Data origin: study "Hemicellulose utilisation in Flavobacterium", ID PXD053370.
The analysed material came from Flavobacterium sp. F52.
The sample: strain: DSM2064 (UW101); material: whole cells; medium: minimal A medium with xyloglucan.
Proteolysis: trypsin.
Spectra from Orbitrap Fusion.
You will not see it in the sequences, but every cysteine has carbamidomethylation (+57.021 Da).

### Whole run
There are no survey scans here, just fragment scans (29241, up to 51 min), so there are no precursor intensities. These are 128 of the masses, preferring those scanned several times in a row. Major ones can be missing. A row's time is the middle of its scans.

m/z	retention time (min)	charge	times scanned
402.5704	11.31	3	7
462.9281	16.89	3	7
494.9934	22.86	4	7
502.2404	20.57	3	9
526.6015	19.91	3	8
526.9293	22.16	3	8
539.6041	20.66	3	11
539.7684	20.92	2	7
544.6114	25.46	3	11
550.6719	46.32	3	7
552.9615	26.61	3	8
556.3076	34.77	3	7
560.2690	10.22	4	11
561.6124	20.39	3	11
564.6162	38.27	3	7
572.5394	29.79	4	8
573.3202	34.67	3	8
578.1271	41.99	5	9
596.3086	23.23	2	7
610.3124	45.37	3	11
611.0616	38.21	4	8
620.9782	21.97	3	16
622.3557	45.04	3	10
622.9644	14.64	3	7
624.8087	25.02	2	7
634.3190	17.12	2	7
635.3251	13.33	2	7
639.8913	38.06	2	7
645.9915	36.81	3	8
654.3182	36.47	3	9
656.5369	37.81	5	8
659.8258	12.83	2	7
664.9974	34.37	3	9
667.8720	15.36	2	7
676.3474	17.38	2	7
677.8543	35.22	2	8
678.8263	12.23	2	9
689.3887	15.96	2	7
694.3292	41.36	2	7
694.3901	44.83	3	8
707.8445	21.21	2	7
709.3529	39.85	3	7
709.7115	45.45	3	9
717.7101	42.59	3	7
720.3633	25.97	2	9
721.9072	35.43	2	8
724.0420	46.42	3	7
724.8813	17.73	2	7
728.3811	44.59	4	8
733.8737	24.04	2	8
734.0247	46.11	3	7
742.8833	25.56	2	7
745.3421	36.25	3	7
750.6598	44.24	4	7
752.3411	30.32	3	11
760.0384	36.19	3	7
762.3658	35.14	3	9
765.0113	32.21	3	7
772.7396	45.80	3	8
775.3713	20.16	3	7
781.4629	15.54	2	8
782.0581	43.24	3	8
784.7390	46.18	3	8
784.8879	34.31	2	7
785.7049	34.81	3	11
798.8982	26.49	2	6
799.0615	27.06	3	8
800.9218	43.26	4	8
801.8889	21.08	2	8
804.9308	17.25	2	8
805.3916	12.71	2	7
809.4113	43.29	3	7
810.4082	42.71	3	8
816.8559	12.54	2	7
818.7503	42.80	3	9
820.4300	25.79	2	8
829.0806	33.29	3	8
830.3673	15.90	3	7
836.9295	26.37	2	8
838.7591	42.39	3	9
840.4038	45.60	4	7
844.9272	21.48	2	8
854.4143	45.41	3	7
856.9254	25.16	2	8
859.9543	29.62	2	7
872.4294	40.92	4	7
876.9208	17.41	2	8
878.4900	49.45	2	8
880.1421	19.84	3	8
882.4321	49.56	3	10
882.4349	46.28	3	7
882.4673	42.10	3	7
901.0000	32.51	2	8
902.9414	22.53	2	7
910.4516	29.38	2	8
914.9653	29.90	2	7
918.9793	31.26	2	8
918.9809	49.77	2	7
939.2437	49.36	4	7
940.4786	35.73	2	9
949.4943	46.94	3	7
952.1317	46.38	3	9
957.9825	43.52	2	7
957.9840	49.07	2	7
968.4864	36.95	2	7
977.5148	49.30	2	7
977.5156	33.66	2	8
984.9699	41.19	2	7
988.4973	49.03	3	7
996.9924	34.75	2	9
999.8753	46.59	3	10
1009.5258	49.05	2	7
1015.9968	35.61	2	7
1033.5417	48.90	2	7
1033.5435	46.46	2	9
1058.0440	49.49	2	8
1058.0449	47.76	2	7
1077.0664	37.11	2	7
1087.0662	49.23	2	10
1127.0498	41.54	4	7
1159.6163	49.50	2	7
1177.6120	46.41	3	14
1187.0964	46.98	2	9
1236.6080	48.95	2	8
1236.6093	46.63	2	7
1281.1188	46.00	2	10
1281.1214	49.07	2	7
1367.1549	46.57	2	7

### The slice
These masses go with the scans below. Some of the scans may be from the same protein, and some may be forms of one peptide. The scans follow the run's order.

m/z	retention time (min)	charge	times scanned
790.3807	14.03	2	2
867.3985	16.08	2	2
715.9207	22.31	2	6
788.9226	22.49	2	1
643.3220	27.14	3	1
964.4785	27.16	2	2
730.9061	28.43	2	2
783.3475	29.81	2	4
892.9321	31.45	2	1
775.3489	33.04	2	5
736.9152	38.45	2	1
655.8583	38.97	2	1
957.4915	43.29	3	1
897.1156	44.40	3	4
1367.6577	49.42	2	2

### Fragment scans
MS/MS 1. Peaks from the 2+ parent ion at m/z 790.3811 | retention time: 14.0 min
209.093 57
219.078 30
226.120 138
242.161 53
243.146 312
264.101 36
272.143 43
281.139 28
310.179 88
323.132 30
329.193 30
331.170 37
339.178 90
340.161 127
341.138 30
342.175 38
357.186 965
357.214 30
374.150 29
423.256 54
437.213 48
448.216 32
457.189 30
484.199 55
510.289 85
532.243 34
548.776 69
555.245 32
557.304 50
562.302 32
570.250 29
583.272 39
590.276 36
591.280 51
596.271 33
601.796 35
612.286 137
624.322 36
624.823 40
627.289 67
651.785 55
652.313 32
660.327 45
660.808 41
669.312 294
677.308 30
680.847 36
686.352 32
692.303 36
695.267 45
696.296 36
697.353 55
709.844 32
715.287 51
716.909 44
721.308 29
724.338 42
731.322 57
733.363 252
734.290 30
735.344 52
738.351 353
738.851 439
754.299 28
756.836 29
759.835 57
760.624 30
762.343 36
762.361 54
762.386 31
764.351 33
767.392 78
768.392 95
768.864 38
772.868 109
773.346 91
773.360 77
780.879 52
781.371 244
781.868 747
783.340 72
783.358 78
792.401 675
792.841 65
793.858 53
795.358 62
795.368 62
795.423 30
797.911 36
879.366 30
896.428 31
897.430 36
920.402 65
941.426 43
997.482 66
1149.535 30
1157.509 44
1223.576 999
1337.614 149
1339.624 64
Peptide matches:
1. NKNPETEQESLYK - high
From: N-acetylmuramic acid 6-phosphate etherase (murQ, A0A444W5B4, Flavobacterium anhuiense)
Explained peaks: 310.18 is y2, 423.26 is y3, 510.29 is y4, 767.39 is y6, 896.43 is y7, 997.48 is y8, 1223.58 is y10, 612.29 is y10^2, 1337.61 is y11, 669.31 is y11^2, 733.36 is y12^2, 243.15 is b2, 357.19 is b3, 583.27 is b5, 941.43 is b8, 1157.51 is b10, 555.25 is y9-NH3^2, 660.81 is y11-NH3^2, 226.12 is b2-NH3, 339.18 is b3-H2O, 340.16 is b3-NH3, 437.21 is b4-NH3, 795.37 is b7-H2O, 570.25 is b10-H2O^2, 627.29 is b11-NH3^2, 329.19 is a3, 781.37 is precursor-H2O^2, 781.87 is precursor-NH3^2, 457.19 is int PETE

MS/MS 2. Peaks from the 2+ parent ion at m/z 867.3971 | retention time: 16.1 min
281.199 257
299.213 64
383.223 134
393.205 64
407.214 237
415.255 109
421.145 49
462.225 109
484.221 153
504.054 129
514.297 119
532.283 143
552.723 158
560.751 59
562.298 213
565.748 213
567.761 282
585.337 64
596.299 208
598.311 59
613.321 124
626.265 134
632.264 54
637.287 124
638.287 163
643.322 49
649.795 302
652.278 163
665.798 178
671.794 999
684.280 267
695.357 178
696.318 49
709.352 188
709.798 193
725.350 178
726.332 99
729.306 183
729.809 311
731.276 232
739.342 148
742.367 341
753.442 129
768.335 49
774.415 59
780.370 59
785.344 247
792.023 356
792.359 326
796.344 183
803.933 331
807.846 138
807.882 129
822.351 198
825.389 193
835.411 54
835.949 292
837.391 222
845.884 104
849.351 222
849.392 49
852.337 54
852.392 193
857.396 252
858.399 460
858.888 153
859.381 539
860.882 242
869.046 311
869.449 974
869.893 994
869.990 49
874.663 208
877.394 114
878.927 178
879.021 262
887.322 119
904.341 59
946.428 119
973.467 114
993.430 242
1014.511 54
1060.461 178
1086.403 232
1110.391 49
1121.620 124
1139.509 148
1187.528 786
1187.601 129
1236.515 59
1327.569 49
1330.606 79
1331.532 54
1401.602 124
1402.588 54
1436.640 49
Peptide matches:
1. KAVENAEDDTEQAWK - high
From: N-acetylmuramic acid 6-phosphate etherase (murQ, A0A444W5B4, Flavobacterium anhuiense)
Explained peaks: 532.28 is y4, 877.39 is y7, 299.21 is b3, 613.32 is b6, 742.37 is b7, 857.40 is b8, 665.80 is b12^2, 1401.60 is b13, 643.32 is y5-H2O, 859.38 is y7-H2O, 552.72 is y9-NH3^2, 709.80 is y12-NH3^2, 281.20 is b3-H2O, 596.30 is b6-NH3, 725.35 is b7-NH3, 785.34 is b14-H2O^2, 858.40 is precursor-H2O^2, 858.89 is precursor-NH3^2

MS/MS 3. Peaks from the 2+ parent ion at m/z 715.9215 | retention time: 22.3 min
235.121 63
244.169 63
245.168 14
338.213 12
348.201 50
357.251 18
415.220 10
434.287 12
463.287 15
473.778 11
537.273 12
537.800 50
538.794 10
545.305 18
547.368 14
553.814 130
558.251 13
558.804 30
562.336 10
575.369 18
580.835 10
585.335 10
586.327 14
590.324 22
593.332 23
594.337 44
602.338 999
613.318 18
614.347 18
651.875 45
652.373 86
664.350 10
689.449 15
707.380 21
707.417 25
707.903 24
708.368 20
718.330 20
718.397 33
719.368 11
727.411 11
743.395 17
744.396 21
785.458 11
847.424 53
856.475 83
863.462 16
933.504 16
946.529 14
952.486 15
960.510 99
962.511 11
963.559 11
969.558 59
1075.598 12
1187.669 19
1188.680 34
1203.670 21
Peptide matches:
1. KVPHIIEEQIPK - high
From: N-acetylmuramic acid 6-phosphate etherase (murQ, A0A444W5B4, Flavobacterium anhuiense)
Explained peaks: 244.17 is y2, 357.25 is y3, 614.35 is y5, 743.40 is y6, 856.48 is y7, 969.56 is y8, 553.81 is y9^2, 1203.67 is y10, 602.34 is y10^2, 651.88 is y11^2, 575.37 is b5, 946.53 is b8, 473.78 is b8^2, 537.80 is b9^2, 1187.67 is b10, 594.34 is b10^2, 545.31 is y9-NH3^2, 593.33 is y10-H2O^2, 585.34 is b10-H2O^2, 547.37 is a5, 707.42 is precursor-NH3^2, 348.20 is int PHI, 590.32 is int PHIIE, 719.37 is int PHIIEE

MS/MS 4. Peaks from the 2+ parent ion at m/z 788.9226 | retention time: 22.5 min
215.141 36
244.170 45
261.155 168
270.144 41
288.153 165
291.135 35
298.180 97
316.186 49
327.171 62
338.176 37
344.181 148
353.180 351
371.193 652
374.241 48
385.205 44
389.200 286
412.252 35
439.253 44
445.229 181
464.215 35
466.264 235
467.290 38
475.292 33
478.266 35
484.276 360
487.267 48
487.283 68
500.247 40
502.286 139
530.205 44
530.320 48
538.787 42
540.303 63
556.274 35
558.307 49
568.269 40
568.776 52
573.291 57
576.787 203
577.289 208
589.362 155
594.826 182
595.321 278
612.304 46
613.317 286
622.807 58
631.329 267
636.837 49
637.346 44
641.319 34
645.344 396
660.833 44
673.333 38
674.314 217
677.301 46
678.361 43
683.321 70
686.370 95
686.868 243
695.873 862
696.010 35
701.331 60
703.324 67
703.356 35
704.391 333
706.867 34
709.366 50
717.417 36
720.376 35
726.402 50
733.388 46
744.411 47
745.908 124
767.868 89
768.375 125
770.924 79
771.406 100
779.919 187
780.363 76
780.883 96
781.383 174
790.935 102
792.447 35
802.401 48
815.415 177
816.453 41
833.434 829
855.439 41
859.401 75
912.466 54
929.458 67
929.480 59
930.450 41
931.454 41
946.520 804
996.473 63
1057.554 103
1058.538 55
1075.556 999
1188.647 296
Peptide matches:
1. SVTTIEIEDSKINK - high
Explained peaks: 261.16 is y2, 374.24 is y3, 589.36 is y5, 704.39 is y6, 833.43 is y7, 946.52 is y8, 1075.56 is y9, 1188.65 is y10, 594.83 is y10^2, 645.34 is y11^2, 695.87 is y12^2, 288.15 is b3, 389.20 is b4, 502.29 is b5, 631.33 is b6, 744.41 is b7, 815.42 is y7-H2O, 929.48 is y8-NH3, 1057.55 is y9-H2O, 1058.54 is y9-NH3, 636.84 is y11-NH3^2, 686.87 is y12-H2O^2, 270.14 is b3-H2O, 371.19 is b4-H2O, 484.28 is b5-H2O, 613.32 is b6-H2O, 726.40 is b7-H2O, 855.44 is b8-H2O, 706.87 is b13-H2O^2, 779.92 is precursor-H2O^2, 316.19 is int TTI, 344.18 is int TIE, 445.23 is int TTIE

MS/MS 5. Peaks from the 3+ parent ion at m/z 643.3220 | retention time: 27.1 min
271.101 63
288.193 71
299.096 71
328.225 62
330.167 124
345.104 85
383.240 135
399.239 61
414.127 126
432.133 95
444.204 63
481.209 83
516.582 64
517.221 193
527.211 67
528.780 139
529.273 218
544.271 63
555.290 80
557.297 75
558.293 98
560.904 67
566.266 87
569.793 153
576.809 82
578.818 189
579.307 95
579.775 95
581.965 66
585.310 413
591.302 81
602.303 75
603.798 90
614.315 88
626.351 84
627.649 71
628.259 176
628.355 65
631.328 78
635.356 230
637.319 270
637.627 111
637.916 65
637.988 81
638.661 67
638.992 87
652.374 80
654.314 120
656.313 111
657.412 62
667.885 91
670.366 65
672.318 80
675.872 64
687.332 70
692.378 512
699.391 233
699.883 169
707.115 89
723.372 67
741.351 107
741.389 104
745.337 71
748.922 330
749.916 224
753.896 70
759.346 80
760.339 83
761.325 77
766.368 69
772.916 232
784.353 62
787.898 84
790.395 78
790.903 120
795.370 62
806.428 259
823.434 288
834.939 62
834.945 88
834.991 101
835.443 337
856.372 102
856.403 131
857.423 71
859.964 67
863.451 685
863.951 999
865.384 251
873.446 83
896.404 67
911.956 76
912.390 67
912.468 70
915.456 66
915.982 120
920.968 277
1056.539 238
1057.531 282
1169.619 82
Peptide matches:
1. SDGGDITLISIDDDKHVK - high
Explained peaks: 383.24 is y3, 626.35 is y5, 741.39 is y6, 856.40 is y7, 1056.54 is y9, 528.78 is y9^2, 1169.62 is y10, 585.31 is y10^2, 692.38 is y12^2, 748.92 is y13^2, 806.43 is y14^2, 834.95 is y15^2, 863.45 is y16^2, 920.97 is y17^2, 614.32 is y17^3, 432.13 is b5, 759.35 is b8, 723.37 is y6-H2O, 576.81 is y10-NH3^2, 911.96 is y17-H2O^2, 912.47 is y17-NH3^2, 299.10 is b4-H2O, 414.13 is b5-H2O, 527.21 is b6-H2O, 628.26 is b7-H2O, 741.35 is b8-H2O, 637.32 is precursor-H2O^3, 328.23 is int ITL, 330.17 is int DIT, 345.10 is int DGGD, 863.95 is y16^2+i

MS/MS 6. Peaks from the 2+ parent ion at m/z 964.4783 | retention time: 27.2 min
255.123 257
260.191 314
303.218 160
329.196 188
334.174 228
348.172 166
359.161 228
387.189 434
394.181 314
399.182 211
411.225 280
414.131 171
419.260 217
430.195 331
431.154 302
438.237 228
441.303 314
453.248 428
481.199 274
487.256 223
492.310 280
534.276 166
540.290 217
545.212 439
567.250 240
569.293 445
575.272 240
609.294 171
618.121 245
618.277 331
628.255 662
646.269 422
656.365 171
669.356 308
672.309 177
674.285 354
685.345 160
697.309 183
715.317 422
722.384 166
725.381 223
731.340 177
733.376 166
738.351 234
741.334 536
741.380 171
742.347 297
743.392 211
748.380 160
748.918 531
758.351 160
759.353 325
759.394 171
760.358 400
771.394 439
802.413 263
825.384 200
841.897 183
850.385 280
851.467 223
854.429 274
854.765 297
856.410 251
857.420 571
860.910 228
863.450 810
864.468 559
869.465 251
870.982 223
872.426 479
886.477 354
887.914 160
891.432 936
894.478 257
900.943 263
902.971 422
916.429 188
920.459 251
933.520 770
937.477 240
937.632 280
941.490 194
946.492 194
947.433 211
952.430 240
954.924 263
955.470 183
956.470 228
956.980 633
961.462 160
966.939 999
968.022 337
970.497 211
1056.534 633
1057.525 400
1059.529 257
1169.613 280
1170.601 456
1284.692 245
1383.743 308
The same neutral mass as scan 5, in a different charge state and at about the same time. The peaks in common include scan 5's b8, y6, y7, y9, y10, y13^2 and y16^2.
Peptide matches:
1. SDGGDITLISIDDDKHVK - high
Explained peaks: 741.38 is y6, 856.41 is y7, 1056.53 is y9, 1169.61 is y10, 1383.74 is y12, 748.92 is y13^2, 863.45 is y16^2, 545.21 is b6, 646.27 is b7, 759.35 is b8, 872.43 is b9, 841.90 is b16^2, 891.43 is b17^2, 414.13 is b5-H2O, 628.26 is b7-H2O, 741.33 is b8-H2O, 854.43 is b9-H2O, 955.47 is precursor-H2O^2, 387.19 is int GDIT, 441.30 is int ITLI

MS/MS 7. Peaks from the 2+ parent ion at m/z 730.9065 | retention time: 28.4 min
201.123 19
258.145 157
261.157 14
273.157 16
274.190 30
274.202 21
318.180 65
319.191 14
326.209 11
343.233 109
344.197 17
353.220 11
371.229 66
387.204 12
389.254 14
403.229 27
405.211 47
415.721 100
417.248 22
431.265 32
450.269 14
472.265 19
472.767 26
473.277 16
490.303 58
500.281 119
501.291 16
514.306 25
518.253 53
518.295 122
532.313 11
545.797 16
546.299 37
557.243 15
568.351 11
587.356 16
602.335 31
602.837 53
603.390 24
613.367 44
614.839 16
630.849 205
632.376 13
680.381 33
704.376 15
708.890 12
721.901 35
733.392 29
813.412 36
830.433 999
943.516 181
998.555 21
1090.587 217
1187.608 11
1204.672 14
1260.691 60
Peptide matches:
1. TVGIFIPSKDEVR - high
Explained peaks: 274.19 is y2, 403.23 is y3, 518.25 is y4, 830.43 is y7, 415.72 is y7^2, 943.52 is y8, 472.27 is y8^2, 1090.59 is y9, 545.80 is y9^2, 602.34 is y10^2, 1260.69 is y11, 630.85 is y11^2, 680.38 is y12^2, 201.12 is b2, 258.15 is b3, 371.23 is b4, 518.30 is b5, 813.41 is y7-NH3, 353.22 is b4-H2O, 500.28 is b5-H2O, 613.37 is b6-H2O, 343.23 is a4, 490.30 is a5, 721.90 is precursor-H2O^2, 261.16 is int IF, 318.18 is int GIF, 417.25 is int VGIF, 431.27 is int GIFI

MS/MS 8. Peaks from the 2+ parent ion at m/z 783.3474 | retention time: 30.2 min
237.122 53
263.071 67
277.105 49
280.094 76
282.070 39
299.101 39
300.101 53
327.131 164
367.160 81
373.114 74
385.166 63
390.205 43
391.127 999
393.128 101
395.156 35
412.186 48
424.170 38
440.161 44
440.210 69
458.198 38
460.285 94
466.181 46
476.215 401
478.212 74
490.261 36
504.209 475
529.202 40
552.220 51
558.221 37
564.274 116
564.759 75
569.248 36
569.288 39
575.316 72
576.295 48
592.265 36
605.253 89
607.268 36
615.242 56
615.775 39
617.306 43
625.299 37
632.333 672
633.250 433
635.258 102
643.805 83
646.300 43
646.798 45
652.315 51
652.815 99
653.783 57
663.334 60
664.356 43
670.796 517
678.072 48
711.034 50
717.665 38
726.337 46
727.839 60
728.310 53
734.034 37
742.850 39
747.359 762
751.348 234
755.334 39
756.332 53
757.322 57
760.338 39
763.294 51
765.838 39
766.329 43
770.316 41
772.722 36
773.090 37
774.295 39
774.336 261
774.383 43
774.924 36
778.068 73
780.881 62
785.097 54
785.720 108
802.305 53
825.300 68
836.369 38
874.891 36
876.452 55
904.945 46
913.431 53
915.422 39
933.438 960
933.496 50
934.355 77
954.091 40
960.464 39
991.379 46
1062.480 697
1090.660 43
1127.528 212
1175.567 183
Peptide matches:
1. M(+15.99)DQIEWDGDTALR - high
Explained peaks: 460.29 is y4, 575.32 is y5, 632.33 is y6, 747.36 is y7, 933.44 is y8, 1062.48 is y9, 1175.57 is y10, 652.32 is y11^2, 263.07 is b2, 391.13 is b3, 504.21 is b4, 633.25 is b5, 934.36 is b7, 991.38 is b8, 915.42 is y8-H2O, 643.81 is y11-NH3^2, 327.13 is b3-CH4SO, 373.11 is b3-H2O, 440.21 is b4-CH4SO, 615.24 is b5-H2O, 755.33 is b6-CH4SO, 802.31 is b6-NH3, 476.22 is a4, 605.25 is a5, 751.35 is precursor-CH4SO^2, 774.34 is precursor-H2O^2

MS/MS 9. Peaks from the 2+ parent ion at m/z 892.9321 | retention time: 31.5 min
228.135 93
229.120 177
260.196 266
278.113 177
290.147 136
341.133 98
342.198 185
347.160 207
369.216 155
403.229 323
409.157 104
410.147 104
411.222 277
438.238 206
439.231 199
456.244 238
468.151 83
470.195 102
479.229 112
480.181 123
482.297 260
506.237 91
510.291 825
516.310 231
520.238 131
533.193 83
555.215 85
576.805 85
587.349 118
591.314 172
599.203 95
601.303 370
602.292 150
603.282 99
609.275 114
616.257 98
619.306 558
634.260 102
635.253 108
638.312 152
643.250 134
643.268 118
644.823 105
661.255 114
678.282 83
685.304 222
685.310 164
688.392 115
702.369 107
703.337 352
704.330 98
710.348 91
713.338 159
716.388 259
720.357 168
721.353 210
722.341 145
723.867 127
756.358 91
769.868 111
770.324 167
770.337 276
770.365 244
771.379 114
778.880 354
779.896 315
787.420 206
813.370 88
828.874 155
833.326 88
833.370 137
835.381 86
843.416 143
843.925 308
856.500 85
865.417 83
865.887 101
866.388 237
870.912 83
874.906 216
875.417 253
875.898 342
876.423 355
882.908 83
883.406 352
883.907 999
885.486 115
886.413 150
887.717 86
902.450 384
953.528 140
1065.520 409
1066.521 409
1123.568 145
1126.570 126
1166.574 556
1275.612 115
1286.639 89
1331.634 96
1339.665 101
Peptide matches:
1. EVINYTYDADNNIIK - high
Explained peaks: 260.20 is y2, 716.39 is y6, 787.42 is y7, 902.45 is y8, 1065.52 is y9, 1166.57 is y10, 722.34 is y12^2, 778.88 is y13^2, 229.12 is b2, 342.20 is b3, 456.24 is b4, 619.31 is b5, 720.36 is b6, 883.41 is b7, 713.34 is y12-H2O^2, 769.87 is y13-H2O^2, 770.37 is y13-NH3^2, 438.24 is b4-H2O, 601.30 is b5-H2O, 602.29 is b5-NH3, 703.34 is b6-NH3, 865.42 is b7-H2O, 866.39 is b7-NH3, 591.31 is a5, 1066.52 is y9+i

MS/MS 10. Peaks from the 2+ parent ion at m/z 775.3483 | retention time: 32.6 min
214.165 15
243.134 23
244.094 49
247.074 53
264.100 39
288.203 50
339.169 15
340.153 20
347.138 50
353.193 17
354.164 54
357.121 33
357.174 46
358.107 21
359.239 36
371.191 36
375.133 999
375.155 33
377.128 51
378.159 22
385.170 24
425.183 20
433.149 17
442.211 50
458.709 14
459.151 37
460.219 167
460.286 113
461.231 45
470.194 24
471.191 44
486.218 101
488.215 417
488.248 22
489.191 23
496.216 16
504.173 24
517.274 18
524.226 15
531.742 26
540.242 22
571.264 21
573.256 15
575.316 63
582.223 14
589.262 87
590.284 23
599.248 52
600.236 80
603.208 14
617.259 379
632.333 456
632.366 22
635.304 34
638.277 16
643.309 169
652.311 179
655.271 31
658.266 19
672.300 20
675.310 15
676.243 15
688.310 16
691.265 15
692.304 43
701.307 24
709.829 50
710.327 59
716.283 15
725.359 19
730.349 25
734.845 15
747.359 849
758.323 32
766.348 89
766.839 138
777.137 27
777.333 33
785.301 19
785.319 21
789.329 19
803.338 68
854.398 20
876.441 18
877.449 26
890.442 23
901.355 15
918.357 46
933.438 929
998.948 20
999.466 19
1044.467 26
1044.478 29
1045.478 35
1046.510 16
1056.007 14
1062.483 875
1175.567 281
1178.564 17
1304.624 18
Compared with scan 8, the neutral mass is about 16.00 Da lighter. Shared peaks include scan 8's y4, y5, y6, y7, y8, y9, y10 and y11^2. Shifted by that mass: that scan's b2 to 247.07, b3 to 375.13, b4 to 488.22, b5 to 617.26, b7 to 918.36.
Peptide matches:
1. MDQIEWDGDTALR - high
Explained peaks: 288.20 is y2, 359.24 is y3, 460.29 is y4, 575.32 is y5, 632.33 is y6, 747.36 is y7, 933.44 is y8, 1062.48 is y9, 531.74 is y9^2, 1175.57 is y10, 652.31 is y11^2, 709.83 is y12^2, 247.07 is b2, 375.13 is b3, 488.22 is b4, 617.26 is b5, 803.34 is b6, 918.36 is b7, 458.71 is y8-NH3^2, 1044.48 is y9-H2O, 643.31 is y11-H2O^2, 701.31 is y12-NH3^2, 357.12 is b3-H2O, 358.11 is b3-NH3, 471.19 is b4-NH3, 599.25 is b5-H2O, 600.24 is b5-NH3, 785.32 is b6-H2O, 347.14 is a3, 460.22 is a4, 589.26 is a5, 766.35 is precursor-H2O^2, 766.84 is precursor-NH3^2, 243.13 is int IE, 244.09 is int DQ, 357.17 is int DQI, 371.19 is int QIE, 486.22 is int DQIE, 710.33 is y12^2+i, 1045.48 is y9-H2O+i

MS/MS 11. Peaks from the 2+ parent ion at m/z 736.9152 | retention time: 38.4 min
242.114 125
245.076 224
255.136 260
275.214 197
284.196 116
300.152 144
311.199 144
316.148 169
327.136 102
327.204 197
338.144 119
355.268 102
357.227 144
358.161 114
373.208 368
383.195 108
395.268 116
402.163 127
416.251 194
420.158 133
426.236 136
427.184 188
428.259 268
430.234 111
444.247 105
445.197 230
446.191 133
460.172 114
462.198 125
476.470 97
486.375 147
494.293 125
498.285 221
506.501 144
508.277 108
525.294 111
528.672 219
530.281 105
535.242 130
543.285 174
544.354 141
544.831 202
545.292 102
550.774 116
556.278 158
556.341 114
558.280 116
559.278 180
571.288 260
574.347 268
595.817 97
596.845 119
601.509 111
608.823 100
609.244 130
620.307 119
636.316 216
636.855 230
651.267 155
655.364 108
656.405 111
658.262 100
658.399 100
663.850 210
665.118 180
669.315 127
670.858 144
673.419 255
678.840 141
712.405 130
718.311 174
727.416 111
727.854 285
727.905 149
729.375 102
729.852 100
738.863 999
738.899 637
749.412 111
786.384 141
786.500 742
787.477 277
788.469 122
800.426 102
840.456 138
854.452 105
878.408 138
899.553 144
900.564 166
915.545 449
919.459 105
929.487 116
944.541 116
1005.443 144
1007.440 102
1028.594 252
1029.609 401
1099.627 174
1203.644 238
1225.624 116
Peptide matches:
1. SENKVEIKTSPLK - very low
From: Polysaccharide deacetylase (NU08_1161, A0A444W1A2, Flavobacterium anhuiense), if the peptide is right
Explained peaks: 673.42 is y6, 786.50 is y7, 915.55 is y8, 558.28 is b5, 669.32 is b6-H2O, 727.91 is precursor-H2O^2
Looks chimeric with: TGLTAEIIEVQGIK, charge 2, m/z 736.41; its peaks: 373.21 is b4, 899.55 is y8, 1028.59 is y9, 1099.63 is y10

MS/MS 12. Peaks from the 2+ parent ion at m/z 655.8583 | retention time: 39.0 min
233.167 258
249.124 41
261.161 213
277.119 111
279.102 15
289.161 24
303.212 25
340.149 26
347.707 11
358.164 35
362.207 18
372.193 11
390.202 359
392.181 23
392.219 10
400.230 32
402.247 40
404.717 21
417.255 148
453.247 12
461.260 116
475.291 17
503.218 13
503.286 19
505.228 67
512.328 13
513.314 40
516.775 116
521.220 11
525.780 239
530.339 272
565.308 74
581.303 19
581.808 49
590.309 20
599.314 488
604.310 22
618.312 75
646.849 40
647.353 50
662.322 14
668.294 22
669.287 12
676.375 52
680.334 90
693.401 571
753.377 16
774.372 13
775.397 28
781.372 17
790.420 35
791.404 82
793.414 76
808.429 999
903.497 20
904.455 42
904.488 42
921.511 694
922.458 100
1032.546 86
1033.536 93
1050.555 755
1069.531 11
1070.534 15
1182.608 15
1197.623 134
Peptide matches:
1. FLEKKFEQNK - medium
2. LFEKKFEQNK - very low
The peaks leave doubt about the order of one residue pair.
Explained peaks, taking the likeliest candidate: 793.41 is y6, 921.51 is y7, 461.26 is y7^2, 261.16 is b2, 390.20 is b3, 1050.56 is b8, 525.78 is b8^2, 775.40 is y6-H2O, 903.50 is y7-H2O, 372.19 is b3-H2O, 904.49 is b7-H2O, 453.25 is b7-NH3^2, 1032.55 is b8-H2O, 1033.54 is b8-NH3, 516.78 is b8-H2O^2, 233.17 is a2, 362.21 is a3, 646.85 is precursor-H2O^2, 647.35 is precursor-NH3^2, 249.12 is int FE-CO, 277.12 is int FE

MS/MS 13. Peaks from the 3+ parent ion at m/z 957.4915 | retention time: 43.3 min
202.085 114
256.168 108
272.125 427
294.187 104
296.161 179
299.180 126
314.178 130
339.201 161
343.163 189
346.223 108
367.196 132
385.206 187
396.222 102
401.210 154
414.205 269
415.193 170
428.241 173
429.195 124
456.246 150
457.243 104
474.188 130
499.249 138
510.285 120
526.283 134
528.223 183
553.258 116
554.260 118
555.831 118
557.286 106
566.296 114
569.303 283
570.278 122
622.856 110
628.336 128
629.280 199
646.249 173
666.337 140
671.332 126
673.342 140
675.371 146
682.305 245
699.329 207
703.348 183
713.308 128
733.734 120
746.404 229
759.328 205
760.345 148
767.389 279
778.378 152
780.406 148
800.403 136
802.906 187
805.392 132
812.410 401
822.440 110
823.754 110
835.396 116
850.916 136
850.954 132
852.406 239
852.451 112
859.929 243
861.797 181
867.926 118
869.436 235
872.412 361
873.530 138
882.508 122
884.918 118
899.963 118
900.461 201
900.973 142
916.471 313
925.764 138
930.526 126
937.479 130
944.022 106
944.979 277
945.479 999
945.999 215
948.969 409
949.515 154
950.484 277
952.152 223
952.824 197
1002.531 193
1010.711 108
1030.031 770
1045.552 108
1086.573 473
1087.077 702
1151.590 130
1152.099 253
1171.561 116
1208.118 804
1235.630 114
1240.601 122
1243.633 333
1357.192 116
Peptide matches:
1. AAELANELGLGINAGHDLSLDNIQFFK - high
Explained peaks: 569.30 is y4, 767.39 is y13^2, 802.91 is y14^2, 859.93 is y15^2, 916.47 is y16^2, 944.98 is y17^2, 1030.03 is y19^2, 1086.57 is y20^2, 1208.12 is y22^2, 1243.63 is y23^2, 272.13 is b3, 385.21 is b4, 456.25 is b5, 570.28 is b6, 699.33 is b7, 812.41 is b8, 869.44 is b9, 1151.59 is b23^2, 850.92 is y15-H2O^2, 367.20 is b4-H2O, 553.26 is b6-NH3, 682.31 is b7-NH3, 852.41 is b9-NH3, 671.33 is a7, 343.16 is int LDN, 1087.08 is y20^2+i, 1152.10 is b23^2+i

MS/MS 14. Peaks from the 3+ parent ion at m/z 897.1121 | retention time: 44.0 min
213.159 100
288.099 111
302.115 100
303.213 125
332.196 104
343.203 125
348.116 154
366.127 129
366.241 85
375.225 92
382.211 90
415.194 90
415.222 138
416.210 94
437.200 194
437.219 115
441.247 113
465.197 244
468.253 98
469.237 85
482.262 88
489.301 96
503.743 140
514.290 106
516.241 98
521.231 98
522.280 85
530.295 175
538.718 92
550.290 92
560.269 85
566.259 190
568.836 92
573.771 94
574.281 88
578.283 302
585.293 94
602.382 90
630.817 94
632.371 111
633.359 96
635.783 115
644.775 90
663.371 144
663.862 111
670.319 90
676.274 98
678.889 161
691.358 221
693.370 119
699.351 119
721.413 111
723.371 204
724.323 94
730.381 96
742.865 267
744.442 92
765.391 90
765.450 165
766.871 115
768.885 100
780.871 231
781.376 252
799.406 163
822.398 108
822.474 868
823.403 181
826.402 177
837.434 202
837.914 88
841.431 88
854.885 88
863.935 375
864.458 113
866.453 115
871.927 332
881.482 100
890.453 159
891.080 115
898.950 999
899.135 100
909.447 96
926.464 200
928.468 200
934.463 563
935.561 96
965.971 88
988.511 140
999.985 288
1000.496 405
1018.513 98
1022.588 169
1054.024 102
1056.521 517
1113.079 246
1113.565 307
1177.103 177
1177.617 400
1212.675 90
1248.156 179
Peptide matches:
1. YSDVLLMAAELGSGNAQAYFDAVRK - fairly high
Explained peaks: 303.21 is y2, 898.95 is y17^2, 934.46 is y18^2, 999.99 is y19^2, 1056.52 is y20^2, 1113.08 is y21^2, 366.13 is b3, 465.20 is b4, 578.28 is b5, 691.36 is b6, 822.40 is b7, 890.45 is y17-NH3^2, 348.12 is b3-H2O, 560.27 is b5-H2O, 437.20 is a4, 663.37 is a6

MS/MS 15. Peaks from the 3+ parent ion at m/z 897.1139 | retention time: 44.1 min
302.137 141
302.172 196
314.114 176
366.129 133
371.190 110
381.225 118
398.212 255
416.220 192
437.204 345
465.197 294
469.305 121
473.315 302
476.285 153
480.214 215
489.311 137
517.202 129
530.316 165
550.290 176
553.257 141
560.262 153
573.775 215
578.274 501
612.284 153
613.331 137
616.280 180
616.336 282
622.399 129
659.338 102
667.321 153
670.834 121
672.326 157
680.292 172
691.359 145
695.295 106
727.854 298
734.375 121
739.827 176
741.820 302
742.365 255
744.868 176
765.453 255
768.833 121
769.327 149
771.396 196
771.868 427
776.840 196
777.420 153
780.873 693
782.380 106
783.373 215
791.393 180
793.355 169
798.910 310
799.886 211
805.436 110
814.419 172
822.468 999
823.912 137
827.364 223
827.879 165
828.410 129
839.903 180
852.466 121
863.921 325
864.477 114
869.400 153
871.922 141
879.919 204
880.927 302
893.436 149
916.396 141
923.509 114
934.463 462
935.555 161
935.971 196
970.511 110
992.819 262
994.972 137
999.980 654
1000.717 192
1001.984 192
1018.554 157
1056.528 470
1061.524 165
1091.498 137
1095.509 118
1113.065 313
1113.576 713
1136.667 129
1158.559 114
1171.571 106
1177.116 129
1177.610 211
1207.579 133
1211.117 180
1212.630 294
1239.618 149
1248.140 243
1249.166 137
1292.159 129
The same precursor as scan 14 and at about the same time. Recurring here: that scan's b3, b4, b5, b6, y18^2, y19^2, y20^2 and y21^2.
Peptide matches:
1. YSDVLLMAAELGSGNAQAYFDAVRK - fairly high
Explained peaks: 473.32 is y4, 742.37 is y14^2, 798.91 is y15^2, 934.46 is y18^2, 999.98 is y19^2, 1056.53 is y20^2, 1113.07 is y21^2, 366.13 is b3, 465.20 is b4, 578.27 is b5, 691.36 is b6, 893.44 is b8, 1211.12 is y23-H2O^2, 560.26 is b5-H2O, 371.19 is int AELG, 1113.58 is y21^2+i

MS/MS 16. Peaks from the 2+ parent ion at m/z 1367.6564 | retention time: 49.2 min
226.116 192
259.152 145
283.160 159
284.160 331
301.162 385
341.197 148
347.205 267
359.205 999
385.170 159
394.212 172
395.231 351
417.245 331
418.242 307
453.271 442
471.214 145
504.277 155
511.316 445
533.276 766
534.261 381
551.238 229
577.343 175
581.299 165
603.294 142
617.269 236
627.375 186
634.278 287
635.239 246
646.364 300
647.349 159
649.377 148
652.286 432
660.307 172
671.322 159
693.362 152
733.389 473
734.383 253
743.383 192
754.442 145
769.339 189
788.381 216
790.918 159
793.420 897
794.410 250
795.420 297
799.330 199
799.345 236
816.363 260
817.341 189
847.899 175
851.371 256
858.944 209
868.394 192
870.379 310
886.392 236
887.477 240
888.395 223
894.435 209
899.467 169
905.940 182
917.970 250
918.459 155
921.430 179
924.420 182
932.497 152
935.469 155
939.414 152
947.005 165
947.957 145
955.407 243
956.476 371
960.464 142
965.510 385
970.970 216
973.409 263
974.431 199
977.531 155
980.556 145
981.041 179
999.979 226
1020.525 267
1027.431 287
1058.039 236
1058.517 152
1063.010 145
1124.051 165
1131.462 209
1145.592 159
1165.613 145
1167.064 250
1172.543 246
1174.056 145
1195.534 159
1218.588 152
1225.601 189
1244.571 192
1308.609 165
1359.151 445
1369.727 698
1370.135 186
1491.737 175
Peptide matches: none found
A peptide near this m/z would explain some peaks: TSVNSYYASASLGFLDTYFIDATAR, charge 2, m/z 1367.15; its peaks: 347.21 is y3, 418.24 is y4, 793.42 is y7, 886.39 is b8, 1244.57 is b12

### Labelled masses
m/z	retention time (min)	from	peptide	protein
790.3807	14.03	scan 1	NKNPETEQESLYK	murQ
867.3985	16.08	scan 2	KAVENAEDDTEQAWK	murQ
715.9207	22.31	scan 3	KVPHIIEEQIPK	murQ
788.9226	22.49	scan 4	SVTTIEIEDSKINK	-
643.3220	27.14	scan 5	SDGGDITLISIDDDKHVK	-
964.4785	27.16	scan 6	SDGGDITLISIDDDKHVK	-
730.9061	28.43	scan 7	TVGIFIPSKDEVR	-
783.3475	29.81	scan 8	M(+15.99)DQIEWDGDTALR	-
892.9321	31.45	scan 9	EVINYTYDADNNIIK	-
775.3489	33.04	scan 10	MDQIEWDGDTALR	-
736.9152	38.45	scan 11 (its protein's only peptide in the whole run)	SENKVEIKTSPLK (only a guess)	Polysaccharide deacetylase (A0A444W1A2), if the peptide is right (rests on one peptide)
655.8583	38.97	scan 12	FLEKKFEQNK (uncertain)	-
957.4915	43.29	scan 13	AAELANELGLGINAGHDLSLDNIQFFK	-
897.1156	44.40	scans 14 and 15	YSDVLLMAAELGSGNAQAYFDAVRK	-
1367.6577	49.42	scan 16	not assigned	-

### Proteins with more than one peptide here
- Scans 1, 2 and 3: 3 peptides of N-acetylmuramic acid 6-phosphate etherase (murQ, A0A444W5B4, Flavobacterium anhuiense). These scans cover residues 3-15, 35-46 and 107-121 of its 275 residues.